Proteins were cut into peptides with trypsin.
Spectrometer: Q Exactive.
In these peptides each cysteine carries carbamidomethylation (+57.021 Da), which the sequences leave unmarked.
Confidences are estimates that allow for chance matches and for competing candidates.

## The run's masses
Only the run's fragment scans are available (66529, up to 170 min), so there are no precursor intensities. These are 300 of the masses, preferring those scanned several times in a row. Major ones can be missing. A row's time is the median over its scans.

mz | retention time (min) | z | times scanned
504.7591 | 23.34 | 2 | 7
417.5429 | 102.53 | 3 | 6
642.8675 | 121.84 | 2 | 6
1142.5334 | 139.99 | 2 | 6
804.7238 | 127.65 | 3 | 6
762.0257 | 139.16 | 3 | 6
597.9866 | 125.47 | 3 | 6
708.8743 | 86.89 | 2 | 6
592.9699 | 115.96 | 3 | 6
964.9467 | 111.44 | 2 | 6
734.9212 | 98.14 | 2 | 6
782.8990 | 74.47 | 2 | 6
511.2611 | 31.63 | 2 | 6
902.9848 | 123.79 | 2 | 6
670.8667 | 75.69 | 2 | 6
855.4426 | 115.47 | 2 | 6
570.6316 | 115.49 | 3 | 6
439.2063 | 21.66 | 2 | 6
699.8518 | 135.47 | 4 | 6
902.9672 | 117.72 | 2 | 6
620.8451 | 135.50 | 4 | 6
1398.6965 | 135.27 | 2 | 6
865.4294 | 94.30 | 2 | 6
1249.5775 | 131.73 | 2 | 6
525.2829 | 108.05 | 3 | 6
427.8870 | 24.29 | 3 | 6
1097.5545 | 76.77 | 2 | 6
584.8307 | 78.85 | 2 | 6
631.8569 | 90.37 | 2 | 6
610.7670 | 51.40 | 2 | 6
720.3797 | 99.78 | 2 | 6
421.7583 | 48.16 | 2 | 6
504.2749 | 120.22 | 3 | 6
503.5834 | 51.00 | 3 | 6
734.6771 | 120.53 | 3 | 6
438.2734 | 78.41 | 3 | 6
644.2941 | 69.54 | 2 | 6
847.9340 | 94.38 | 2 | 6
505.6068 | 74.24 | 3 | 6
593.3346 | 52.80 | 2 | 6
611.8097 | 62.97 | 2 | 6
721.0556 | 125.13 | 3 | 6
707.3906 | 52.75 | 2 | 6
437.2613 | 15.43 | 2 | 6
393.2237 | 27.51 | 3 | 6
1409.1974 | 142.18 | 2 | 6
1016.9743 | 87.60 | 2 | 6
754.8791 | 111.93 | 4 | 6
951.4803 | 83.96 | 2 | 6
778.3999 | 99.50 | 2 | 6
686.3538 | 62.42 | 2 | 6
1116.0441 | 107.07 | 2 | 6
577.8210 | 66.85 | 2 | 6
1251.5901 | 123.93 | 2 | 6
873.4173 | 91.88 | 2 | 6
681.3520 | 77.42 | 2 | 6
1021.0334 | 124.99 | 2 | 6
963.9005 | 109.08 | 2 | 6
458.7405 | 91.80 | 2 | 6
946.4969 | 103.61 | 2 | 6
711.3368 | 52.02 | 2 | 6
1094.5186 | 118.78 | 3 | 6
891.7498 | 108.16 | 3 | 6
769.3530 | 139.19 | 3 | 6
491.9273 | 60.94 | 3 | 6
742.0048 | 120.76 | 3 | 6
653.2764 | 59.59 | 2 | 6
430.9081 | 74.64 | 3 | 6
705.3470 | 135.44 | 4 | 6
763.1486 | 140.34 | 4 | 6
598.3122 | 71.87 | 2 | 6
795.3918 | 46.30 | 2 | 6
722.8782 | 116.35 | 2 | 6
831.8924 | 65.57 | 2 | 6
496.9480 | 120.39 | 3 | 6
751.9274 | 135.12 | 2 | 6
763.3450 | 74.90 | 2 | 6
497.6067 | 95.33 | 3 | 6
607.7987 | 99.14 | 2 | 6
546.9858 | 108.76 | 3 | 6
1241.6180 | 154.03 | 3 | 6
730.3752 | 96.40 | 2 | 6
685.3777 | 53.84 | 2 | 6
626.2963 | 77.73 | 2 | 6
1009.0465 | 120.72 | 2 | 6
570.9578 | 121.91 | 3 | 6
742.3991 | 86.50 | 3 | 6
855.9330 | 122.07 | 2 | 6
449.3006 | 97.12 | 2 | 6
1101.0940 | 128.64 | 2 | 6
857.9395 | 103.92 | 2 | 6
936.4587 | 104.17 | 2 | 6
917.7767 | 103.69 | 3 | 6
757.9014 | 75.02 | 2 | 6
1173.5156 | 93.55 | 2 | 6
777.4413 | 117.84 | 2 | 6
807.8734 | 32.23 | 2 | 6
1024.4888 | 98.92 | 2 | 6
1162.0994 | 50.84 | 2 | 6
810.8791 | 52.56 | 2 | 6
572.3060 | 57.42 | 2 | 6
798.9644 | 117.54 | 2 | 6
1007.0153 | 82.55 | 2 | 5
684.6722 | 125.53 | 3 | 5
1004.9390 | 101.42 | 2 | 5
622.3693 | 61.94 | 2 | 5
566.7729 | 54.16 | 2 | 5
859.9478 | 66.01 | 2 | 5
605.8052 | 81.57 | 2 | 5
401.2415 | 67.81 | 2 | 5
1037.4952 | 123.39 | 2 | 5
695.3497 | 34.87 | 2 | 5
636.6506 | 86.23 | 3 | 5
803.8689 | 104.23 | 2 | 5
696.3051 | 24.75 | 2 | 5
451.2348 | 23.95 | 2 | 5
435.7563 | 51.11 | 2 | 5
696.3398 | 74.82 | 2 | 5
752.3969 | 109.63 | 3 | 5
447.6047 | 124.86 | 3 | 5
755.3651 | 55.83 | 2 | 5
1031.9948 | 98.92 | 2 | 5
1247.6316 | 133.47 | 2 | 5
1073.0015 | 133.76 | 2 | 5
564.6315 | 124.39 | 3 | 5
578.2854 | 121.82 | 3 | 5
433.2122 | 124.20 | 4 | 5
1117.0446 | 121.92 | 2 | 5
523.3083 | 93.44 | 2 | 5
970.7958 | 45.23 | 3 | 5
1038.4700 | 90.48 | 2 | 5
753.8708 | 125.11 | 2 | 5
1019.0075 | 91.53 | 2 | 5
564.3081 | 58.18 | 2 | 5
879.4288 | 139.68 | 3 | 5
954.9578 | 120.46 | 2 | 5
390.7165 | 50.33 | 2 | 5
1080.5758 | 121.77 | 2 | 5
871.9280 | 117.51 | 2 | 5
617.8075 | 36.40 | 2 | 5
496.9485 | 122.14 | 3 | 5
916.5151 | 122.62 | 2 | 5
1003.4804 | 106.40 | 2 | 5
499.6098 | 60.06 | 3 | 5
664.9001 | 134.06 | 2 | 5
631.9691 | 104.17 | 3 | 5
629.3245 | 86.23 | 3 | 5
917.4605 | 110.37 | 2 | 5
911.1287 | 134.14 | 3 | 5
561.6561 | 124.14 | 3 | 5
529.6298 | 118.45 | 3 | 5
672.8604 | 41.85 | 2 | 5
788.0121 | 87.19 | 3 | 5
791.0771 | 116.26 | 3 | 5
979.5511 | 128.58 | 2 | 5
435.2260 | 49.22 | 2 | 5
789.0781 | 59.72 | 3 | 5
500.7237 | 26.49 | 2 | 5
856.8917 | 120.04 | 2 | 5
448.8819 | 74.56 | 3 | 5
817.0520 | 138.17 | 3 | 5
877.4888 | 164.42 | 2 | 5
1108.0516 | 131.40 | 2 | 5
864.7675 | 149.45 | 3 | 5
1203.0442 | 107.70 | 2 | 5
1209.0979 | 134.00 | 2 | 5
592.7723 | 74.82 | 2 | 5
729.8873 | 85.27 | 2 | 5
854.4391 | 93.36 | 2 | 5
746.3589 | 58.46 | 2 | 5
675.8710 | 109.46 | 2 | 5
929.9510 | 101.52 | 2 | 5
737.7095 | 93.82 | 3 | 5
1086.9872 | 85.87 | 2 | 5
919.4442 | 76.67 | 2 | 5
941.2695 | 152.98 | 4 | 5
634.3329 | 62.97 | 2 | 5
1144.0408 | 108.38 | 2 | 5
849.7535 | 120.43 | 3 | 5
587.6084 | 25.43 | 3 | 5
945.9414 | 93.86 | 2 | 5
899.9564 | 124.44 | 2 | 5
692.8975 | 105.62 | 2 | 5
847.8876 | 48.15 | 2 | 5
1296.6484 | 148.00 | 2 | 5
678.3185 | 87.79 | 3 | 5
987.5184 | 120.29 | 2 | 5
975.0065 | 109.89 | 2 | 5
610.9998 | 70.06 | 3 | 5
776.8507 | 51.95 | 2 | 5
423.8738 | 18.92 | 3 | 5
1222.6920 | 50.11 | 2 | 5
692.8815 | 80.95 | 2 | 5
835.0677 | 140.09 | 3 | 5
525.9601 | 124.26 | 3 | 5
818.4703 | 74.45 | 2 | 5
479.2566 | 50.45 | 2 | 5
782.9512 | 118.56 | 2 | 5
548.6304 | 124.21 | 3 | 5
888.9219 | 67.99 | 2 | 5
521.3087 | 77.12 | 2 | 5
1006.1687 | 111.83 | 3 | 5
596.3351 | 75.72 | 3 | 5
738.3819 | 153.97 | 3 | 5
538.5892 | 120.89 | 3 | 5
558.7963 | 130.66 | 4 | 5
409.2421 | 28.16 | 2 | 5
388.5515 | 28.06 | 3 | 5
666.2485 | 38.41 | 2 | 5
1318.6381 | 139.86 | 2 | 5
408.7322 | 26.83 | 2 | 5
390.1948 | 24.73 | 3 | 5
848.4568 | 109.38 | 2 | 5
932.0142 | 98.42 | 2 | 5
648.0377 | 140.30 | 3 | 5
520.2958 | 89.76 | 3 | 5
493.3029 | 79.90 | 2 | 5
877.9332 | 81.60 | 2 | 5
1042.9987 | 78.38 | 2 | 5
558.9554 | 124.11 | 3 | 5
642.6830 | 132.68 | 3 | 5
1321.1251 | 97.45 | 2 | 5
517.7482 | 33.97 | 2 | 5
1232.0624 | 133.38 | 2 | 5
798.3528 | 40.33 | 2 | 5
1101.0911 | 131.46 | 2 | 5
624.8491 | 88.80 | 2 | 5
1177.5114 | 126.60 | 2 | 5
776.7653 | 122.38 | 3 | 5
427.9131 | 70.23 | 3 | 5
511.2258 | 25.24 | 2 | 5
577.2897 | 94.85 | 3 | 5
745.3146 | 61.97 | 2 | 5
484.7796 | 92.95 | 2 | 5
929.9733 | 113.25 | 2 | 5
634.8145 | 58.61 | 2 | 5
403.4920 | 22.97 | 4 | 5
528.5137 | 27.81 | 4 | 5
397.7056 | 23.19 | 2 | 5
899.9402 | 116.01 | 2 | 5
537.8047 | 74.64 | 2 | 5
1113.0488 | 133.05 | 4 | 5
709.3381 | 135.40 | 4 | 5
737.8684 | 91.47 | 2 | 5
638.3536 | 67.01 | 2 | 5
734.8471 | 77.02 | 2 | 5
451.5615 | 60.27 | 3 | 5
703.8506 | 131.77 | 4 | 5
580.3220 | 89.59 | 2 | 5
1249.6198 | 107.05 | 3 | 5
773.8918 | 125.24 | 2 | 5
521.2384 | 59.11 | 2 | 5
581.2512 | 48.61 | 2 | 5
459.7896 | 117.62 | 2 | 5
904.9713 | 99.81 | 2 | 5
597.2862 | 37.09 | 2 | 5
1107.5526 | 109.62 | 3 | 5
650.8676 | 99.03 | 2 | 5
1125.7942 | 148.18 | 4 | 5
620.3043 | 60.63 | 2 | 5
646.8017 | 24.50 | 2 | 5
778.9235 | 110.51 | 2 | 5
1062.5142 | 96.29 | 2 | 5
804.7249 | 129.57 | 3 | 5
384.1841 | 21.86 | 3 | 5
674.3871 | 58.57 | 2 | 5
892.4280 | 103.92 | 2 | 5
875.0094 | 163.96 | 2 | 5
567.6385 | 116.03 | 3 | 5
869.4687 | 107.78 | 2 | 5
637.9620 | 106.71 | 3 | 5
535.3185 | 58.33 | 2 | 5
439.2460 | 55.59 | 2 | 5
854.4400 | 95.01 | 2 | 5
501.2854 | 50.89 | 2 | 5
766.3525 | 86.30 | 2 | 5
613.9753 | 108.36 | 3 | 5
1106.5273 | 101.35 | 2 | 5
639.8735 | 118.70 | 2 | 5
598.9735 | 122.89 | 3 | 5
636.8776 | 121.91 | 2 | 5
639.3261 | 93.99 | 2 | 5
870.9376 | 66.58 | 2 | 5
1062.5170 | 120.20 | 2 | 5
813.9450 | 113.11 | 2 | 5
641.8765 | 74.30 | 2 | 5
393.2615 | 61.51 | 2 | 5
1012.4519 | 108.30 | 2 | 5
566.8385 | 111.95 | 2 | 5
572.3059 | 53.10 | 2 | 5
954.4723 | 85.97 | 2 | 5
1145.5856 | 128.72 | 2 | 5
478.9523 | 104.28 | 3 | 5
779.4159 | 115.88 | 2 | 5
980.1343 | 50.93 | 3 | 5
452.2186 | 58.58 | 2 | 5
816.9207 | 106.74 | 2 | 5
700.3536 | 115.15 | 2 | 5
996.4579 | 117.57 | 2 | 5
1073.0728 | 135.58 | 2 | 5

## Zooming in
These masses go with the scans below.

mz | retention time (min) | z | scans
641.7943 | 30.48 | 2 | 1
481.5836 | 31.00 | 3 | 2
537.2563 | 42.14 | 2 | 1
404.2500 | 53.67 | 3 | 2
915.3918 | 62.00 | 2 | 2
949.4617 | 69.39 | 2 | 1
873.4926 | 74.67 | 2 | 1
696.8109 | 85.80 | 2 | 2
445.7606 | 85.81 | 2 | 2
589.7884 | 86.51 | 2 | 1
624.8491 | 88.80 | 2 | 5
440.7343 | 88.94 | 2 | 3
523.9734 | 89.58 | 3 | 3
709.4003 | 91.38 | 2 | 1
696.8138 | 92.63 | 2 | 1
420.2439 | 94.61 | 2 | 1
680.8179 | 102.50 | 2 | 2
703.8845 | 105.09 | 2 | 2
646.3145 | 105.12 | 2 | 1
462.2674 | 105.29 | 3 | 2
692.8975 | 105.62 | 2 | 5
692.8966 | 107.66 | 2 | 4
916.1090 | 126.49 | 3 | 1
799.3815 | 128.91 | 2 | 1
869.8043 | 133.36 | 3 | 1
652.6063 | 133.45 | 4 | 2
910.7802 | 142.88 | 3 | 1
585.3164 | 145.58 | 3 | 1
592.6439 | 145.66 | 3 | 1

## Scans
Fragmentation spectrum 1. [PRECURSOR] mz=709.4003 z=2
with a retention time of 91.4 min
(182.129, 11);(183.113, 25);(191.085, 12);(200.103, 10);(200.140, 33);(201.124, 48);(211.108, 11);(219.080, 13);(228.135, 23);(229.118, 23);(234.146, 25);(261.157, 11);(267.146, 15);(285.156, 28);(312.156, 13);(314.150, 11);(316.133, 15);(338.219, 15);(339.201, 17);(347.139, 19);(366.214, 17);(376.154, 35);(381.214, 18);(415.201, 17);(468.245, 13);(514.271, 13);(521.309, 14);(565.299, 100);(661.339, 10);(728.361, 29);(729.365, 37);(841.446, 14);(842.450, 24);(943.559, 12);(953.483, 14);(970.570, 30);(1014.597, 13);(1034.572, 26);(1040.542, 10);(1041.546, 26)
Annotated peaks:
261.16: y2
521.31: y4
1034.57: y9
228.14: b2
285.16: b3
970.57: y9-64
211.11: b2-17
267.15: b3-18
366.21: b4-18
200.14: a2
316.13: int. PAM[Oxidation]
415.20: int. VPAM[Oxidation]
514.27: int. PAM[Oxidation]VV
661.34: int. PAM[Oxidation]VVF
Call: QVGVPAM[Oxidation]VVFLNK
Probability correct: 0.90

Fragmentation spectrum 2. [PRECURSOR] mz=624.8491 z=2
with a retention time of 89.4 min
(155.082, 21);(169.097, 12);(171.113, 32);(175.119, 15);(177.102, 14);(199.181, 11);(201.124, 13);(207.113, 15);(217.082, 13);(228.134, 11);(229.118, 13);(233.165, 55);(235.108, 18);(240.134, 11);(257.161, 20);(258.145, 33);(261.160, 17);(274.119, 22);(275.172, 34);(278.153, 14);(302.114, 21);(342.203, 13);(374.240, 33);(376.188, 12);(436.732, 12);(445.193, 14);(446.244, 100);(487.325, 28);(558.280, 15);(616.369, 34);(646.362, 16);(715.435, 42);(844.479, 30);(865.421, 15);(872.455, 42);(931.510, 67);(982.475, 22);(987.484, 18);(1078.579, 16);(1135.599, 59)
Annotated peaks:
275.17: y2
374.24: y3
487.33: y4
616.37: y5
715.44: y6
844.48: y7
931.51: y8
1078.58: y9
1135.60: y10
171.11: b2
257.16: y2-18
258.15: y2-17
201.12: int. EV-28
207.11: int. FS-28
217.08: int. SE
228.13: int. VQ
229.12: int. EV
235.11: int. FS
342.20: int. VEL
445.19: int. SEVE
Call: IGFSEVELVQK
Probability correct: 0.99

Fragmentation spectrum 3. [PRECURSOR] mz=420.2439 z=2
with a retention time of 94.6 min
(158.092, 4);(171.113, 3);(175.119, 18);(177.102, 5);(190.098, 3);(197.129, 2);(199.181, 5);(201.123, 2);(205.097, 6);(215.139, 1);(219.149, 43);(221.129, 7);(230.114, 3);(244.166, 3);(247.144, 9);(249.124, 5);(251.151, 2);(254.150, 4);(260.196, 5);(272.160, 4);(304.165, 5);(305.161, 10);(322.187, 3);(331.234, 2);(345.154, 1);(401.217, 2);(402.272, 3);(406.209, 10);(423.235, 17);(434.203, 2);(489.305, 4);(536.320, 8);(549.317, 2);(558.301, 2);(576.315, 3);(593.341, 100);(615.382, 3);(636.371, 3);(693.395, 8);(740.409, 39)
Annotated peaks:
175.12: y1
322.19: y2
423.24: y3
536.32: y4
593.34: y5
740.41: y6
247.14: b2
304.17: b3
158.09: y1-17
305.16: y2-17
406.21: y3-17
576.32: y5-17
219.15: a2
171.11: int. GI
177.10: int. FG-28
197.13: int. IT-18
205.10: int. FG
215.14: int. IT
221.13: int. TF-28
249.12: int. TF
254.15: int. GIT-18
272.16: int. GIT
Call: VFGITFR
Probability correct: 0.99

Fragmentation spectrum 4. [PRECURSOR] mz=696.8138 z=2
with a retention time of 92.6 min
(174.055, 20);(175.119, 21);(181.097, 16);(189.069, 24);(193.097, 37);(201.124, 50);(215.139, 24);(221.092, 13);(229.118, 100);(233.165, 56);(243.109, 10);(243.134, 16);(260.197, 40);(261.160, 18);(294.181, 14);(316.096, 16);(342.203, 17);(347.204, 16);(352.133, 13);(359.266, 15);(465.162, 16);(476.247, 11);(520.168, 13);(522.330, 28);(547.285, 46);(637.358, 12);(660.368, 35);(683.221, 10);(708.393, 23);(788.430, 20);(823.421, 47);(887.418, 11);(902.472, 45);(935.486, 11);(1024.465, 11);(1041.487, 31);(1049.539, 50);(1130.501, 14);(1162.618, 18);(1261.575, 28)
Annotated peaks:
260.20: y2
359.27: y3
522.33: y4
637.36: y5
708.39: y6
823.42: y7
1041.49: y8
1261.58: y10
189.07: b2
352.13: b3
1024.47: y8-17
465.16: int. DADY
520.17: int. W[Dioxidation]DAD
Call: MGYW[Dioxidation]DADYVIK
Probability correct: 0.90

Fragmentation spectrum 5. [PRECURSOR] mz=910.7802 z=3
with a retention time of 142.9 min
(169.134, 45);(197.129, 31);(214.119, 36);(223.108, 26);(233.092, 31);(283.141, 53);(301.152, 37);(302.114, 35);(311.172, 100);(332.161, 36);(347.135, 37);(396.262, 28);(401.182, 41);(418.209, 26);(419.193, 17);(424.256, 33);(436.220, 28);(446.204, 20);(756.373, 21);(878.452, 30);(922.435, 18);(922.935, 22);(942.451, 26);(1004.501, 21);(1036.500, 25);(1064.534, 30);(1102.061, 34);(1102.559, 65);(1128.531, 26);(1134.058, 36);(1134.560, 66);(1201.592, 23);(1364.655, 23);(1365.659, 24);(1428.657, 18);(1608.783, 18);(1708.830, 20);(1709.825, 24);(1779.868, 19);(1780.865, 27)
Annotated peaks:
756.37: y6
942.45: y7
1128.53: y8
1428.66: y10
922.44: y15^2
1134.06: y19^2
214.12: b3
301.15: b4
878.45: y7-64
1064.53: y8-64
1201.59: y9-64
1364.66: y10-64
1708.83: y14-64
1779.87: y15-64
1102.06: y19-64^2
283.14: b4-18
446.20: b5-18
1365.66: precursor^2
311.17: int. PVN
424.26: int. PVNI
922.94: y15^2 isotope
1102.56: y19-64^2 isotope
1134.56: y19^2 isotope
1709.83: y14-64 isotope
1780.87: y15-64 isotope
Call: GGVSYPVNIATSGVYHWWYTIGM[Oxidation]R
Probability correct: 0.90

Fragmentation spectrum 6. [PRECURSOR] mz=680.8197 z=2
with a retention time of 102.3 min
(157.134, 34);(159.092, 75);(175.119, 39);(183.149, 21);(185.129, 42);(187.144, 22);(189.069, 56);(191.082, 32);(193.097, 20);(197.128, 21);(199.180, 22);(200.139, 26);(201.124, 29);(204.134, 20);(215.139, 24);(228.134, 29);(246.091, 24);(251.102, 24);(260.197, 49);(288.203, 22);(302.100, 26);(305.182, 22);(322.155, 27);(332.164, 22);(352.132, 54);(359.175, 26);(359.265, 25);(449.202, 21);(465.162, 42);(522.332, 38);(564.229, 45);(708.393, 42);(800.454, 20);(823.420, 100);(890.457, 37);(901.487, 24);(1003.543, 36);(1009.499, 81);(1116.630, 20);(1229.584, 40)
Compared with scan 4, this peptide measures about 31.99 Da lighter. Shared peaks include that scan's b2, b3, y2, y3, y4, y6 and y7. Moved by the same mass: scan 4's y8 to 1009.50, y10 to 1229.58.
Annotated peaks:
260.20: y2
359.27: y3
522.33: y4
708.39: y6
823.42: y7
1009.50: y8
1229.58: y10
189.07: b2
352.13: b3
302.10: int. DAD
449.20: int. ADYV
465.16: int. DADY
159.09: immonium W
Call: MGYWDADYVIK
Probability correct: 0.99

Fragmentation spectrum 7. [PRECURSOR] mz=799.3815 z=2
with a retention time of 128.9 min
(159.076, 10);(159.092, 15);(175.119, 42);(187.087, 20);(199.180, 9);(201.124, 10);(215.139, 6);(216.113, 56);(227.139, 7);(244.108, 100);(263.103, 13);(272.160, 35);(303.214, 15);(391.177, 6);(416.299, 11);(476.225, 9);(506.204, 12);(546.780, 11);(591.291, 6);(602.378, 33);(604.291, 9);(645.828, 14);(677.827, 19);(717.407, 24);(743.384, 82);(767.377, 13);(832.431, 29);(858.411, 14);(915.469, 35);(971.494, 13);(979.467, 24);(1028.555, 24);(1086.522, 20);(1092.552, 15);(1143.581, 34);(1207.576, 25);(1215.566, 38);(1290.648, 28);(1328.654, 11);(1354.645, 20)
Annotated peaks:
175.12: y1
303.21: y2
416.30: y3
602.38: y4
717.41: y5
832.43: y6
979.47: y7
1092.55: y8
546.78: y8^2
1207.58: y9
604.29: y9^2
1354.65: y10
677.83: y10^2
244.11: b2
391.18: b3
506.20: b4
915.47: y7-64
1028.56: y8-64
1143.58: y9-64
1290.65: y10-64
645.83: y10-64^2
216.11: a2
767.38: precursor-64^2
263.10: int. FD
159.09: immonium W
Call: GWFDLM[Oxidation]DDWLKR
Probability correct: 0.99

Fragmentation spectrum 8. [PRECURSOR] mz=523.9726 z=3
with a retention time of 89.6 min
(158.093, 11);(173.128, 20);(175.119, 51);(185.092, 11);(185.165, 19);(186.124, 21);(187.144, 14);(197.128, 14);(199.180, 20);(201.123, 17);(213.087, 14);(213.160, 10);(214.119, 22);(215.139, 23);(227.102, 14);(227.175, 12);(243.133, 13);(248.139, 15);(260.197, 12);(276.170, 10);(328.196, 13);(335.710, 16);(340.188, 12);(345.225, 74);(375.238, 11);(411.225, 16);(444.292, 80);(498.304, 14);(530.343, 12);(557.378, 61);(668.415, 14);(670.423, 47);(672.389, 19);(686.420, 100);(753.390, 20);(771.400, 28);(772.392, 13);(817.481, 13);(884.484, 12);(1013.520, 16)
Annotated peaks:
175.12: y1
345.23: y3
444.29: y4
557.38: y5
686.42: y6
186.12: b2
498.30: b5
771.40: b8
884.48: b9
1013.52: b10
158.09: y1-17
328.20: y3-17
668.42: y6-18
753.39: b8-18
185.17: int. IV-28
187.14: int. TI-28
197.13: int. TI-18
213.16: int. IV
214.12: int. VN
215.14: int. TI
243.13: int. IE
Call: GKVNVGDTIEIVGLR
Probability correct: 0.99

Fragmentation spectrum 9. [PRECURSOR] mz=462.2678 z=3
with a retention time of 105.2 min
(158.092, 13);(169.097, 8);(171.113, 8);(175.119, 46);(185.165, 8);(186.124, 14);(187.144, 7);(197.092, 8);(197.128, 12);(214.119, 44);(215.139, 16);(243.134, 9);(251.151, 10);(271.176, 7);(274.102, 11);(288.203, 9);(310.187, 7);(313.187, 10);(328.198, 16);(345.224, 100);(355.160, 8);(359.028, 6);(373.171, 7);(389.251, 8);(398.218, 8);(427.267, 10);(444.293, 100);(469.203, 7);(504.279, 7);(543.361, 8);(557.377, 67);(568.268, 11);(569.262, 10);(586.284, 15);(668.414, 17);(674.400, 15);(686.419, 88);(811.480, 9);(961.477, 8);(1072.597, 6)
Against scan 8, this peptide measures about 185.11 Da lighter. Recurring here: that scan's y1, y3, y4, y5 and y6. Moved by the same mass: that scan's b5 to 313.19 (b3 here), b8 to 586.28 (b6 here).
Annotated peaks:
175.12: y1
288.20: y2
345.22: y3
444.29: y4
557.38: y5
686.42: y6
1072.60: y10
214.12: b2
313.19: b3
586.28: b6
158.09: y1-17
271.18: y2-17
328.20: y3-17
427.27: y4-17
668.41: y6-18
197.09: b2-17
568.27: b6-18
569.26: b6-17
186.12: a2
171.11: int. GL
187.14: int. TI-28
197.13: int. TI-18
215.14: int. TI
243.13: int. IE
274.10: int. GDT
373.17: int. VGDT
Call: VNVGDTIEIVGLR
Probability correct: 0.99

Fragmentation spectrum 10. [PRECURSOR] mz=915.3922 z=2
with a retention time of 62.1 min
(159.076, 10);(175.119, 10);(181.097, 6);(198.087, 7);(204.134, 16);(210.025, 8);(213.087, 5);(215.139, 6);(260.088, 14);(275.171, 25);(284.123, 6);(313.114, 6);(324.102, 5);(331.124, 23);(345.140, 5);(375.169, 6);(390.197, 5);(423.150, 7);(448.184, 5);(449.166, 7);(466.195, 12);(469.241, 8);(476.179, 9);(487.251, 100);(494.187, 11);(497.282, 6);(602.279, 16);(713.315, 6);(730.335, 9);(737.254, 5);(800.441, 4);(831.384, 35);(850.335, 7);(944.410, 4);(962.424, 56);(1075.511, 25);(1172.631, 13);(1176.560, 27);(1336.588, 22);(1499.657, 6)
Annotated peaks:
204.13: y2
275.17: y3
390.20: y4
487.25: y5
602.28: y6
730.34: y7
831.38: y8
962.42: y9
1075.51: y10
1176.56: y11
1336.59: y12
1499.66: y13
159.08: b2
331.12: b4
494.19: b5
469.24: y5-18
713.32: y7-17
944.41: y9-18
198.09: b3-18
313.11: b4-18
476.18: b5-18
737.25: b7-18
850.34: b8-18
466.20: a5
213.09: int. DP
215.14: int. TI
260.09: int. SGD
284.12: int. PDA
324.10: int. YC
345.14: int. TQD
375.17: int. CTI
423.15: int. SGDY
Call: ASGDYCTIMTQDPDAGK
Probability correct: 0.99

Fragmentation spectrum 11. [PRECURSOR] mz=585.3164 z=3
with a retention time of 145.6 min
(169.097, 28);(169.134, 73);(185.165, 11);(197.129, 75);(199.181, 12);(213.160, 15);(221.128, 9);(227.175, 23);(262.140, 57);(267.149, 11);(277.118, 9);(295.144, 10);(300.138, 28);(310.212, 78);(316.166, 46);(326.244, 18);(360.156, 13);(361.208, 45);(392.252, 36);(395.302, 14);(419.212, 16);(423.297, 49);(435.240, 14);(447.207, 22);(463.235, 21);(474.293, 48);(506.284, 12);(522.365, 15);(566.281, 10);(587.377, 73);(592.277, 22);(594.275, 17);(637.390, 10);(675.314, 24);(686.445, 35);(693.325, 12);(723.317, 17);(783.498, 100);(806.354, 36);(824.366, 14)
Annotated peaks:
262.14: y2
361.21: y3
474.29: y4
587.38: y5
686.45: y6
783.50: y7
392.25: y7^2
300.14: b3
447.21: b4
594.28: b5
723.32: b6
824.37: b7
806.35: b7-18
419.21: a4
566.28: a5
169.10: int. PA
169.13: int. PV-28
185.17: int. VI-28
197.13: int. PV
199.18: int. IL-28
213.16: int. VI
227.18: int. IL
267.15: int. FF-28
277.12: int. FE
295.14: int. FF
310.21: int. PVI
316.17: int. PAF
326.24: int. VIL
423.30: int. PVIL
463.24: int. PAFF
522.37: int. PVILV
592.28: int. PAFFE
637.39: int. PVILVD
693.33: int. PAFFET
Call: MPAFFETFPVILVDK
Probability correct: 0.99

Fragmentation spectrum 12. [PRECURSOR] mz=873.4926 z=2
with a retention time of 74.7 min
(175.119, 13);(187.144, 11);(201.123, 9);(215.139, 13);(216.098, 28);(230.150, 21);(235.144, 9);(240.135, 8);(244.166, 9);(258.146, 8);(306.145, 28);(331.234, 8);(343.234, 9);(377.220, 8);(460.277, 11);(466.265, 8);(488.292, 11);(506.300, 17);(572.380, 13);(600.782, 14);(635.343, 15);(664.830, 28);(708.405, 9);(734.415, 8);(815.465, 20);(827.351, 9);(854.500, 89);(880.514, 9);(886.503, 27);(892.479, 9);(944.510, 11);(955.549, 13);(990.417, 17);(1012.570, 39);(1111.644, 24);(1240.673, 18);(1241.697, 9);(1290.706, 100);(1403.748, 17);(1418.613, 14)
Annotated peaks:
460.28: y4
854.50: y8
955.55: y9
1012.57: y10
1111.64: y11
1240.67: y12
1403.75: y13
215.14: b2
343.23: b3
506.30: b4
635.34: b5
734.42: b6
892.48: b8
258.15: y2-18
488.29: b4-18
187.14: a2
230.15: int. TK
466.27: int. PP[Oxidation]ALA
Call: LTKYEVGTPP[Oxidation]ALALEK
Probability correct: 0.35
Other possibilities: LTKYEVGTP[Oxidation]PALALEK [0.35]
The peaks do not settle the modification site.

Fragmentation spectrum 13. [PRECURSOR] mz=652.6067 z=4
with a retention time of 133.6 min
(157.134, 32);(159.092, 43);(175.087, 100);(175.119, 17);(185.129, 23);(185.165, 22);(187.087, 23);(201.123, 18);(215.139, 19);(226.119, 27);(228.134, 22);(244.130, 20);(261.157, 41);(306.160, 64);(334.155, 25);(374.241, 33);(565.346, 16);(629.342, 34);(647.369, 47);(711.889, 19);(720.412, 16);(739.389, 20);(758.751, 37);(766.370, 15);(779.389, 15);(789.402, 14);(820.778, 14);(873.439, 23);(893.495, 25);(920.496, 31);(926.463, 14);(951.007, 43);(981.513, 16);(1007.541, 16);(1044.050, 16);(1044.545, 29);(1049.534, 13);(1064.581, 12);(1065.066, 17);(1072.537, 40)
Annotated peaks:
261.16: y2
374.24: y3
647.37: y12^2
711.89: y13^2
720.41: y19^3
758.75: y20^3
820.78: y21^3
334.16: b2
789.40: b6
1072.54: b8
244.13: y2-17
306.16: a2
1044.55: a8
159.09: immonium W
Call: FWDLRAPWIEPLRGPNGLDLNK
Probability correct: 0.90

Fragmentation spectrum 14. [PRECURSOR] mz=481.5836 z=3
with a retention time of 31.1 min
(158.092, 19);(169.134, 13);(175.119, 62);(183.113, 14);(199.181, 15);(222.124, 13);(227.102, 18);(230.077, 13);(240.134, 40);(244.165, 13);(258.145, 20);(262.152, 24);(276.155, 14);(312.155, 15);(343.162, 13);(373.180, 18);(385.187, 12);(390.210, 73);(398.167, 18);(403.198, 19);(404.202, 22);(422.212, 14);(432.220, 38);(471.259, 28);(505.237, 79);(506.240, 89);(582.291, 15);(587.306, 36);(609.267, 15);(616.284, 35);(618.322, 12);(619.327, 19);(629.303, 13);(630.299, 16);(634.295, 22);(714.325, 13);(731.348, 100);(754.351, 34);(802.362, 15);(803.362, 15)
Annotated peaks:
175.12: y1
432.22: y3
634.30: y4
731.35: y5
471.26: b4
158.09: y1-17
616.28: y4-18
714.33: y5-17
343.16: int. NDI
Call: IKNDIQPW[Oxidation]QER
Probability correct: 0.75

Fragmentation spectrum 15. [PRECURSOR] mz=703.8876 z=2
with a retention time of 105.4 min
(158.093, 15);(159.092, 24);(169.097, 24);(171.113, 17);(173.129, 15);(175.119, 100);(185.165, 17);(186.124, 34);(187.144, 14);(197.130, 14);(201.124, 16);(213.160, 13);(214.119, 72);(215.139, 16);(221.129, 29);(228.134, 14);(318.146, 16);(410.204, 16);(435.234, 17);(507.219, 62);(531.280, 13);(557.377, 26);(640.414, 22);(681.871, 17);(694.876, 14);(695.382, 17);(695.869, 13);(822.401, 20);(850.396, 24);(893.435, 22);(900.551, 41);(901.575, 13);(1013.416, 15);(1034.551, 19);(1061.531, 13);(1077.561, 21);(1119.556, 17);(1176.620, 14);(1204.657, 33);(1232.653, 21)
Annotated peaks: no ion series assigned
Call: not identified

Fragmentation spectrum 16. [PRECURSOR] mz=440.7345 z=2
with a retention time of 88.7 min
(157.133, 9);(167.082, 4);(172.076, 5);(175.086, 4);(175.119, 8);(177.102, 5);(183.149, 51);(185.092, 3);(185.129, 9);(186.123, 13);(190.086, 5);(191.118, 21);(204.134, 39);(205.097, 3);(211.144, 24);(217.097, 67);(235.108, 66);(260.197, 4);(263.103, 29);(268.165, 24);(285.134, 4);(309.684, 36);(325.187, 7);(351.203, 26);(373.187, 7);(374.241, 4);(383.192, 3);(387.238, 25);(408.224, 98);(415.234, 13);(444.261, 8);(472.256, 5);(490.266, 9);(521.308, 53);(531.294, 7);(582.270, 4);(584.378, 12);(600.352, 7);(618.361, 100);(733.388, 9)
Annotated peaks:
204.13: y2
351.20: y3
408.22: y4
521.31: y5
618.36: y6
309.68: y6^2
733.39: y7
263.10: b2
186.12: y2-18
235.11: a2
177.10: int. GF-28
183.15: int. PL-28
205.10: int. GF
211.14: int. PL
268.17: int. PLG
383.19: int. DPLG
415.23: int. PLGF
472.26: int. PLGFG
Call: FDPLGFGK
Probability correct: 0.99

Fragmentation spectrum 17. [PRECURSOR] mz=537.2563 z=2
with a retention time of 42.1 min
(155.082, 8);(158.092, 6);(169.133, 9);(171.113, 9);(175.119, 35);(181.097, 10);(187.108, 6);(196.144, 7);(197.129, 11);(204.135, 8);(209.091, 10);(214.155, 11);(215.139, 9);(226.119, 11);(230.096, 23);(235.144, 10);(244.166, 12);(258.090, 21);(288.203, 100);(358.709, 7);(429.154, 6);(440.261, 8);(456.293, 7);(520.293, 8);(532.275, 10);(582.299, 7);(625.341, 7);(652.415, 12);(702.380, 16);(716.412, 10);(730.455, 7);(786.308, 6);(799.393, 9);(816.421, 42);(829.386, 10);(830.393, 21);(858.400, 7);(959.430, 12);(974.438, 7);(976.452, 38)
Annotated peaks:
175.12: y1
288.20: y2
532.28: y4
702.38: y6
816.42: y7
976.45: y8
258.09: b2
429.15: b4
786.31: b7
158.09: y1-17
799.39: y7-17
959.43: y8-17
230.10: a2
171.11: int. GI
Call: PCNGIEDIR
Probability correct: 0.99

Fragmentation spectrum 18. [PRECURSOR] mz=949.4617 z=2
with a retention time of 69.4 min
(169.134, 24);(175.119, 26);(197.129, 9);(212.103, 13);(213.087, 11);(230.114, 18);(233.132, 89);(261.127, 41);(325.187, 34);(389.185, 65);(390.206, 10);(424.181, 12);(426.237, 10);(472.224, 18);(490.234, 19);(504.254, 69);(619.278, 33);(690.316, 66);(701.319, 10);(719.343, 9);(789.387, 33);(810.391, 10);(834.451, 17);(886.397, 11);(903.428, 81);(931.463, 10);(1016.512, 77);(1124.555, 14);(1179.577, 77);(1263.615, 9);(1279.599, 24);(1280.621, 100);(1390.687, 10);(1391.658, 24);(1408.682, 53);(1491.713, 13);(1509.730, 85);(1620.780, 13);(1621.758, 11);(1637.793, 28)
Annotated peaks:
175.12: y1
390.21: y4
504.25: y5
619.28: y6
690.32: y7
789.39: y8
903.43: y9
1016.51: y10
1179.58: y11
1280.62: y12
1408.68: y13
1509.73: y14
1637.79: y15
261.13: b2
389.19: b3
490.23: b4
719.34: b6
886.40: y9-17
1391.66: y13-17
1491.71: y14-18
810.39: y15-18^2
197.13: b2-64
325.19: b3-64
426.24: b4-64
472.22: b4-18
233.13: a2
212.10: int. QT-18
230.11: int. QT
Call: M[Oxidation]IQTQTYLNVADNSGAR
Probability correct: 0.99

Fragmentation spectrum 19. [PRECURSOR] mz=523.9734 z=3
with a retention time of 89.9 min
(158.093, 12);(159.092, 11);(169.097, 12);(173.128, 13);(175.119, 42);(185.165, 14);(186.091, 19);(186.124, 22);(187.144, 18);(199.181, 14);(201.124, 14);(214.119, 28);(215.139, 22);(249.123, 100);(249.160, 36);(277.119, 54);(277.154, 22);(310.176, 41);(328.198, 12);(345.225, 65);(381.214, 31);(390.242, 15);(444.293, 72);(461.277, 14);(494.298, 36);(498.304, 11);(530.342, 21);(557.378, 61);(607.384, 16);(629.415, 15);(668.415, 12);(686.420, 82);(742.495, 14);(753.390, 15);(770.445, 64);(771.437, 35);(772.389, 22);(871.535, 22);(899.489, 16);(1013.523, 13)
The same precursor as scan 8 and at about the same time. The peaks in common include that scan's b2, b5, b10, y1, y3, y4, y5 and y6.
Annotated peaks:
175.12: y1
345.23: y3
444.29: y4
557.38: y5
686.42: y6
186.12: b2
498.30: b5
1013.52: b10
158.09: y1-17
328.20: y3-17
668.42: y6-18
169.10: b2-17
753.39: b8-18
Call: GKVNVGDTIEIVGLR
Probability correct: 0.99

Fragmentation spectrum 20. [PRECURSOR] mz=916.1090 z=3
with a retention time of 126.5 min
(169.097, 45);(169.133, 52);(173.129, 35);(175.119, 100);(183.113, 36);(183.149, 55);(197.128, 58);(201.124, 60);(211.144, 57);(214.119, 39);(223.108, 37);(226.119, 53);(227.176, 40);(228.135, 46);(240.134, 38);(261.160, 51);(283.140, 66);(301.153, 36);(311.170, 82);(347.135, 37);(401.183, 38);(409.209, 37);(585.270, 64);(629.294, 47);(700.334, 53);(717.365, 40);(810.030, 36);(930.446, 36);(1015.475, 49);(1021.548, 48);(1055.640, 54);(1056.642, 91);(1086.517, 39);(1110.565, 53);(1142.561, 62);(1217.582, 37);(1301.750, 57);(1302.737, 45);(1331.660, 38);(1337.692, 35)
Annotated peaks: no ion series assigned
Call: unassigned

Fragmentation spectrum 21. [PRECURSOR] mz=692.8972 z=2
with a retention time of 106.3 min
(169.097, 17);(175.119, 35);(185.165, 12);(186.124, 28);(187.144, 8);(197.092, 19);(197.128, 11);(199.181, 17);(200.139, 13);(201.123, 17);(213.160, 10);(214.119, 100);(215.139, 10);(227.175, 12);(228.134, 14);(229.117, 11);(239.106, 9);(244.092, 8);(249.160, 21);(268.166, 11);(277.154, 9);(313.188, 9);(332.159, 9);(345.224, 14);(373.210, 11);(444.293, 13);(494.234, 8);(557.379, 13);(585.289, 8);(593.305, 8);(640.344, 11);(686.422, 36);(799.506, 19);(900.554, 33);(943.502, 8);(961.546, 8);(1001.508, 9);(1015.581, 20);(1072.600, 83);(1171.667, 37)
Same neutral mass as scan 9, at another charge. Recurring here: scan 9's b2, b3, y1, y3, y4, y5, y6 and y10.
Annotated peaks:
175.12: y1
345.22: y3
444.29: y4
557.38: y5
686.42: y6
799.51: y7
900.55: y8
1015.58: y9
1072.60: y10
1171.67: y11
214.12: b2
313.19: b3
197.09: b2-17
186.12: a2
185.17: int. IV-28
187.14: int. TI-28
197.13: int. TI-18
213.16: int. IV
215.14: int. TI
Call: VNVGDTIEIVGLR
Probability correct: 0.99

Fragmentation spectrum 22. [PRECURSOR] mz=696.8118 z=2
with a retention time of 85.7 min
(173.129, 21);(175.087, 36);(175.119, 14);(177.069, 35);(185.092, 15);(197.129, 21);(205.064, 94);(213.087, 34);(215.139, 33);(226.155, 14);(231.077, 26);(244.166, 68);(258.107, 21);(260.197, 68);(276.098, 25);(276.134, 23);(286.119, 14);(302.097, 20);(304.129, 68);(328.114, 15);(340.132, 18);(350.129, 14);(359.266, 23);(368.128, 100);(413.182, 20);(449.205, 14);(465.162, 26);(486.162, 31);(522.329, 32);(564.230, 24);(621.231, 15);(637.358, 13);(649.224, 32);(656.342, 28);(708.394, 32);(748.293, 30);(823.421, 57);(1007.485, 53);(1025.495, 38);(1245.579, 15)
Compared with scan 6, the neutral mass is about 31.98 Da heavier. The peaks in common include scan 6's y2, y3, y4, y6 and y7.
Annotated peaks:
260.20: y2
359.27: y3
522.33: y4
637.36: y5
708.39: y6
823.42: y7
1025.50: y8
1245.58: y10
205.06: b2
368.13: b3
1007.49: y8-18
304.13: b3-64
621.23: b5-64
177.07: a2
340.13: a3
302.10: int. DAD
449.21: int. ADYV
465.16: int. DADY
Call: M[Oxidation]GYW[Oxidation]DADYVIK
Probability correct: 0.90

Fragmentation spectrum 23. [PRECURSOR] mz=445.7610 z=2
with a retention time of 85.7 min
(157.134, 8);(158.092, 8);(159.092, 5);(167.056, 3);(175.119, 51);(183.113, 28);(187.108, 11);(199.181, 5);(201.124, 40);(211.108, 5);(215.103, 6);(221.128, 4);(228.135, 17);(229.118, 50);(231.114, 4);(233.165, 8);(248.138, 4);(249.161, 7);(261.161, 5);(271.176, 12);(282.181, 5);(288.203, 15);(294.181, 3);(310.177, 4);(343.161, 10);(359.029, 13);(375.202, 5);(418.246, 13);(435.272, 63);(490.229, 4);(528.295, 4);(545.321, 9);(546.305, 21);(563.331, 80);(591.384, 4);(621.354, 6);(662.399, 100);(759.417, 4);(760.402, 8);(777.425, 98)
Annotated peaks:
175.12: y1
288.20: y2
435.27: y3
563.33: y4
662.40: y5
777.43: y6
229.12: b2
158.09: y1-17
271.18: y2-17
418.25: y3-17
545.32: y4-18
546.31: y4-17
759.42: y6-18
760.40: y6-17
211.11: b2-18
310.18: b3-18
201.12: a2
187.11: int. DV-28
215.10: int. DV
228.14: int. VQ
233.17: int. FL-28
261.16: int. FL
343.16: int. DVQ
375.20: int. VQF
490.23: int. DVQF
Call: LDVQFLR
Probability correct: 0.99

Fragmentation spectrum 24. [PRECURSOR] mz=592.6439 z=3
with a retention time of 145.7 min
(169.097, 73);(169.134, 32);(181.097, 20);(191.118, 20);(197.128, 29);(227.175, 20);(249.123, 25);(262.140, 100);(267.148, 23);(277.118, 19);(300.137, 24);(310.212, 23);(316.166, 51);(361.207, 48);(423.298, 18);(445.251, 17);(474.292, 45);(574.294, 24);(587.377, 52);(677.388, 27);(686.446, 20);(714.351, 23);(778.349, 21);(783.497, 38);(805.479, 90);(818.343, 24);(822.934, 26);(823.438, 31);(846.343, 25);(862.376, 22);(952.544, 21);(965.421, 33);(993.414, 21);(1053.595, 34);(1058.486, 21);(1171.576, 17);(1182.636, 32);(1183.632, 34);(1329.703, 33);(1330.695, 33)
Against scan 11, the neutral mass is about 21.98 Da heavier. Recurring here: scan 11's b3, y2, y3, y4, y5, y6 and y7. Shifted by that mass: scan 11's b7 to 846.34.
Annotated peaks:
262.14: y2
361.21: y3
474.29: y4
587.38: y5
686.45: y6
783.50: y7
1182.64: y10
1329.70: y11
822.93: y14^2
300.14: b3
846.34: b7
993.41: b8
965.42: a8
310.21: int. PVI
316.17: int. PAF
423.30: int. PVIL
823.44: y14^2 isotope
1183.63: y10 isotope
Call: MPAFFETFPVILVDK and a sodium ion in place of a proton (+21.982 Da), position not fixed by the fragments
Probability correct: 0.90

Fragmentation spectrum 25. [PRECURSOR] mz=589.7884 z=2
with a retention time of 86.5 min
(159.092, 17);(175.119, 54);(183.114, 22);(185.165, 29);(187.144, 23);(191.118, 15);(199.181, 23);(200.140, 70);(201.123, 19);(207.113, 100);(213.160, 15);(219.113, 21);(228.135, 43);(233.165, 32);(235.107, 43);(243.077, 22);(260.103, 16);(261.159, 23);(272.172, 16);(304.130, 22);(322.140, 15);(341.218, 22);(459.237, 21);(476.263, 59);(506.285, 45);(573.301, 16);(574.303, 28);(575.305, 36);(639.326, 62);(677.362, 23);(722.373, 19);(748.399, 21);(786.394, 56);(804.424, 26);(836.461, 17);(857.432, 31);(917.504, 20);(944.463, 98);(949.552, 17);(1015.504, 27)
Annotated peaks:
175.12: y1
476.26: y4
639.33: y5
786.39: y6
857.43: y7
944.46: y8
1015.50: y9
235.11: b2
322.14: b3
459.24: y4-17
304.13: b3-18
207.11: a2
191.12: int. AF-28
219.11: int. AF
Call: YASAFYGPFR
Probability correct: 0.99

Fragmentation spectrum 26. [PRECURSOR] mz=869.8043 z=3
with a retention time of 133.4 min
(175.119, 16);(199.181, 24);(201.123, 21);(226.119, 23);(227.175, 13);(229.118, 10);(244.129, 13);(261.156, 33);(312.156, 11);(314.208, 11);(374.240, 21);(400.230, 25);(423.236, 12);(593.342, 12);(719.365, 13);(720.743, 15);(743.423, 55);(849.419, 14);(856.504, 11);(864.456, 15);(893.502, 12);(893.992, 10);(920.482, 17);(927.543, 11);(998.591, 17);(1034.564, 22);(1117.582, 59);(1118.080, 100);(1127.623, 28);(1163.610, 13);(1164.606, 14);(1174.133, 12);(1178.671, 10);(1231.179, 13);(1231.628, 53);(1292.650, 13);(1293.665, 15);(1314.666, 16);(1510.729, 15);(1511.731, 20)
Annotated peaks:
261.16: y2
374.24: y3
1314.67: b10
1117.58: b19^2
1174.13: b20^2
244.13: y2-17
1178.67: y11-18
1118.08: b19^2 isotope
Call: FWDLRAPWIEPLRGPNGLDLNK
Probability correct: 0.60

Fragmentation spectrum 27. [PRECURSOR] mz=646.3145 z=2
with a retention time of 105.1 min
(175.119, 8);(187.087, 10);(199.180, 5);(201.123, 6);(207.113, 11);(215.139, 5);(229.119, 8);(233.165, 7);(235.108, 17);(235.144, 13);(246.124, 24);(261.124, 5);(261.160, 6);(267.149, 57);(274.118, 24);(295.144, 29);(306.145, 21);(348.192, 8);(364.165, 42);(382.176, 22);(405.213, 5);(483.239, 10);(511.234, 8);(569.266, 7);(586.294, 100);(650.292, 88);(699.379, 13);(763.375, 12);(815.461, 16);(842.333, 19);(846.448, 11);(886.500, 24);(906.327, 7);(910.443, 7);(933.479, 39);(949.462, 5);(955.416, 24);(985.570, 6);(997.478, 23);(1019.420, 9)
Annotated peaks:
175.12: y1
650.29: y6
763.38: y7
910.44: y8
997.48: y9
295.14: b2
382.18: b3
586.29: y6-64
699.38: y7-64
846.45: y8-64
933.48: y9-64
364.17: b3-18
511.23: b4-18
267.15: a2
348.19: int. SFI
Call: FFSFIPGM[Oxidation]SSR
Probability correct: 0.98

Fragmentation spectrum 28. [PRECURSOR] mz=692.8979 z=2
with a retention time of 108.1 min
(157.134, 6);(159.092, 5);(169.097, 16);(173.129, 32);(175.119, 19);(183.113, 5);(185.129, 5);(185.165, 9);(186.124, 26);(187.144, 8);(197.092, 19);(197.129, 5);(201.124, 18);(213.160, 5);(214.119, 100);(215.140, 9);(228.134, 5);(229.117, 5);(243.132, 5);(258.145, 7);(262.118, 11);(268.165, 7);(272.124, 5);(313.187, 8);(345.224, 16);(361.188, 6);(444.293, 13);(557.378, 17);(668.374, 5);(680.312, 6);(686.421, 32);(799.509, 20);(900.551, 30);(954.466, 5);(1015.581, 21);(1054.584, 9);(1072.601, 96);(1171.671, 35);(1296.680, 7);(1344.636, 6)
Same neutral mass as scan 9, in a different charge state, but 3 min later. Recurring here: scan 9's b2, b3, y1, y3, y4, y5, y6 and y10.
Annotated peaks:
175.12: y1
345.22: y3
444.29: y4
557.38: y5
686.42: y6
799.51: y7
900.55: y8
1015.58: y9
1072.60: y10
1171.67: y11
214.12: b2
313.19: b3
1054.58: y10-18
197.09: b2-17
186.12: a2
185.17: int. IV-28
187.14: int. TI-28
197.13: int. TI-18
213.16: int. IV
215.14: int. TI
243.13: int. IE
272.12: int. VGD
Call: VNVGDTIEIVGLR
Probability correct: 0.99

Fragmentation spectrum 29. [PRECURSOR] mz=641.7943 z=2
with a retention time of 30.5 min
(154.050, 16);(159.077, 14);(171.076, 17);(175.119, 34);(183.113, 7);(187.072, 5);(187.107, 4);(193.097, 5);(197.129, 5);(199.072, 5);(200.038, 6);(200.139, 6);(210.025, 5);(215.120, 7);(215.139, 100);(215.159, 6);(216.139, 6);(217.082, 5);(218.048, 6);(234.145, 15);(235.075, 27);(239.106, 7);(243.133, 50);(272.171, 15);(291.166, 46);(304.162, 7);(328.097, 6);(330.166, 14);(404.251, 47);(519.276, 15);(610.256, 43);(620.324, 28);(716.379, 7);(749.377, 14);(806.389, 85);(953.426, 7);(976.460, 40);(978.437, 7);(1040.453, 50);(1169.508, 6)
Annotated peaks:
234.15: y2
291.17: y3
404.25: y4
519.28: y5
620.32: y6
806.39: y8
953.43: y9
1040.45: y10
1169.51: y11
243.13: b2
330.17: b3
976.46: y10-64
215.14: a2
159.08: int. GE-28
187.07: int. GE
199.07: int. ES-18
217.08: int. ES
235.08: int. SM[Oxidation]
Call: LESM[Oxidation]GETDIGSK
Probability correct: 0.99

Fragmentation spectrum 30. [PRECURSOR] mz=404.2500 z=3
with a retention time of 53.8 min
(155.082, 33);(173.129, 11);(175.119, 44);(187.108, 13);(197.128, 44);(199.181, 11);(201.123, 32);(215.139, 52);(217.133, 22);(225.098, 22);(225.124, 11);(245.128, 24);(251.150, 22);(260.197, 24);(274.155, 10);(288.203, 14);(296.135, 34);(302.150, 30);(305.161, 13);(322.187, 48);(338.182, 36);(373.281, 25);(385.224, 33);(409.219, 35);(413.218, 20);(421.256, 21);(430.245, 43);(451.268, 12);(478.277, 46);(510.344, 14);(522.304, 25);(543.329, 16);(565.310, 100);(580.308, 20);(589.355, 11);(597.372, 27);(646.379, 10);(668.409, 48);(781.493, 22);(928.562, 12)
Annotated peaks:
260.20: y2
373.28: y3
597.37: y5
668.41: y6
781.49: y7
928.56: y8
430.25: b4
543.33: b5
413.22: b4-17
296.14: int. AAH[Oxidation]
302.15: int. GPF
338.18: int. AH[Oxidation]L
409.22: int. IAAH[Oxidation]
451.27: int. AH[Oxidation]LL
Call: KGPFIAAH[Oxidation]LLK
Probability correct: 0.55

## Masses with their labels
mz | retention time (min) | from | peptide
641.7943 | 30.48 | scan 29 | LESM[Oxidation]GETDIGSK
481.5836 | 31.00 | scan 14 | IKNDIQPW[Oxidation]QER (uncertain)
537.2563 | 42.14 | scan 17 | PCNGIEDIR
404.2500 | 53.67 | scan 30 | KGPFIAAH[Oxidation]LLK (uncertain)
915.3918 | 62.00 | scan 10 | ASGDYCTIMTQDPDAGK
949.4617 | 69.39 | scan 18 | M[Oxidation]IQTQTYLNVADNSGAR
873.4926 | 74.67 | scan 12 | LTKYEVGTPP[Oxidation]ALALEK (only a guess)
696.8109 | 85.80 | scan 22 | M[Oxidation]GYW[Oxidation]DADYVIK
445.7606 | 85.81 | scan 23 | LDVQFLR
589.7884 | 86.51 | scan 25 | YASAFYGPFR
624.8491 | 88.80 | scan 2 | IGFSEVELVQK
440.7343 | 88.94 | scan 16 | FDPLGFGK
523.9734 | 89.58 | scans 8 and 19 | GKVNVGDTIEIVGLR
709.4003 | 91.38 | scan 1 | QVGVPAM[Oxidation]VVFLNK
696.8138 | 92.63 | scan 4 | MGYW[Dioxidation]DADYVIK
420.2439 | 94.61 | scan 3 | VFGITFR
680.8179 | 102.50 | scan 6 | MGYWDADYVIK
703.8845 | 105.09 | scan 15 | unassigned
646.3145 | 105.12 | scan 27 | FFSFIPGM[Oxidation]SSR
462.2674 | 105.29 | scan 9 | VNVGDTIEIVGLR
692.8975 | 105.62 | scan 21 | VNVGDTIEIVGLR
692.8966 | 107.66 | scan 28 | VNVGDTIEIVGLR
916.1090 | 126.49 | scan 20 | unassigned
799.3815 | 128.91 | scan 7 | GWFDLM[Oxidation]DDWLKR
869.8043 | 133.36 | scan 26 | FWDLRAPWIEPLRGPNGLDLNK (uncertain)
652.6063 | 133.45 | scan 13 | FWDLRAPWIEPLRGPNGLDLNK
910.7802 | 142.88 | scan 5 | GGVSYPVNIATSGVYHWWYTIGM[Oxidation]R
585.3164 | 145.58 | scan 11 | MPAFFETFPVILVDK
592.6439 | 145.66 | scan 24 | MPAFFETFPVILVDK with a sodium ion in place of a proton (+21.982 Da); the site is not settled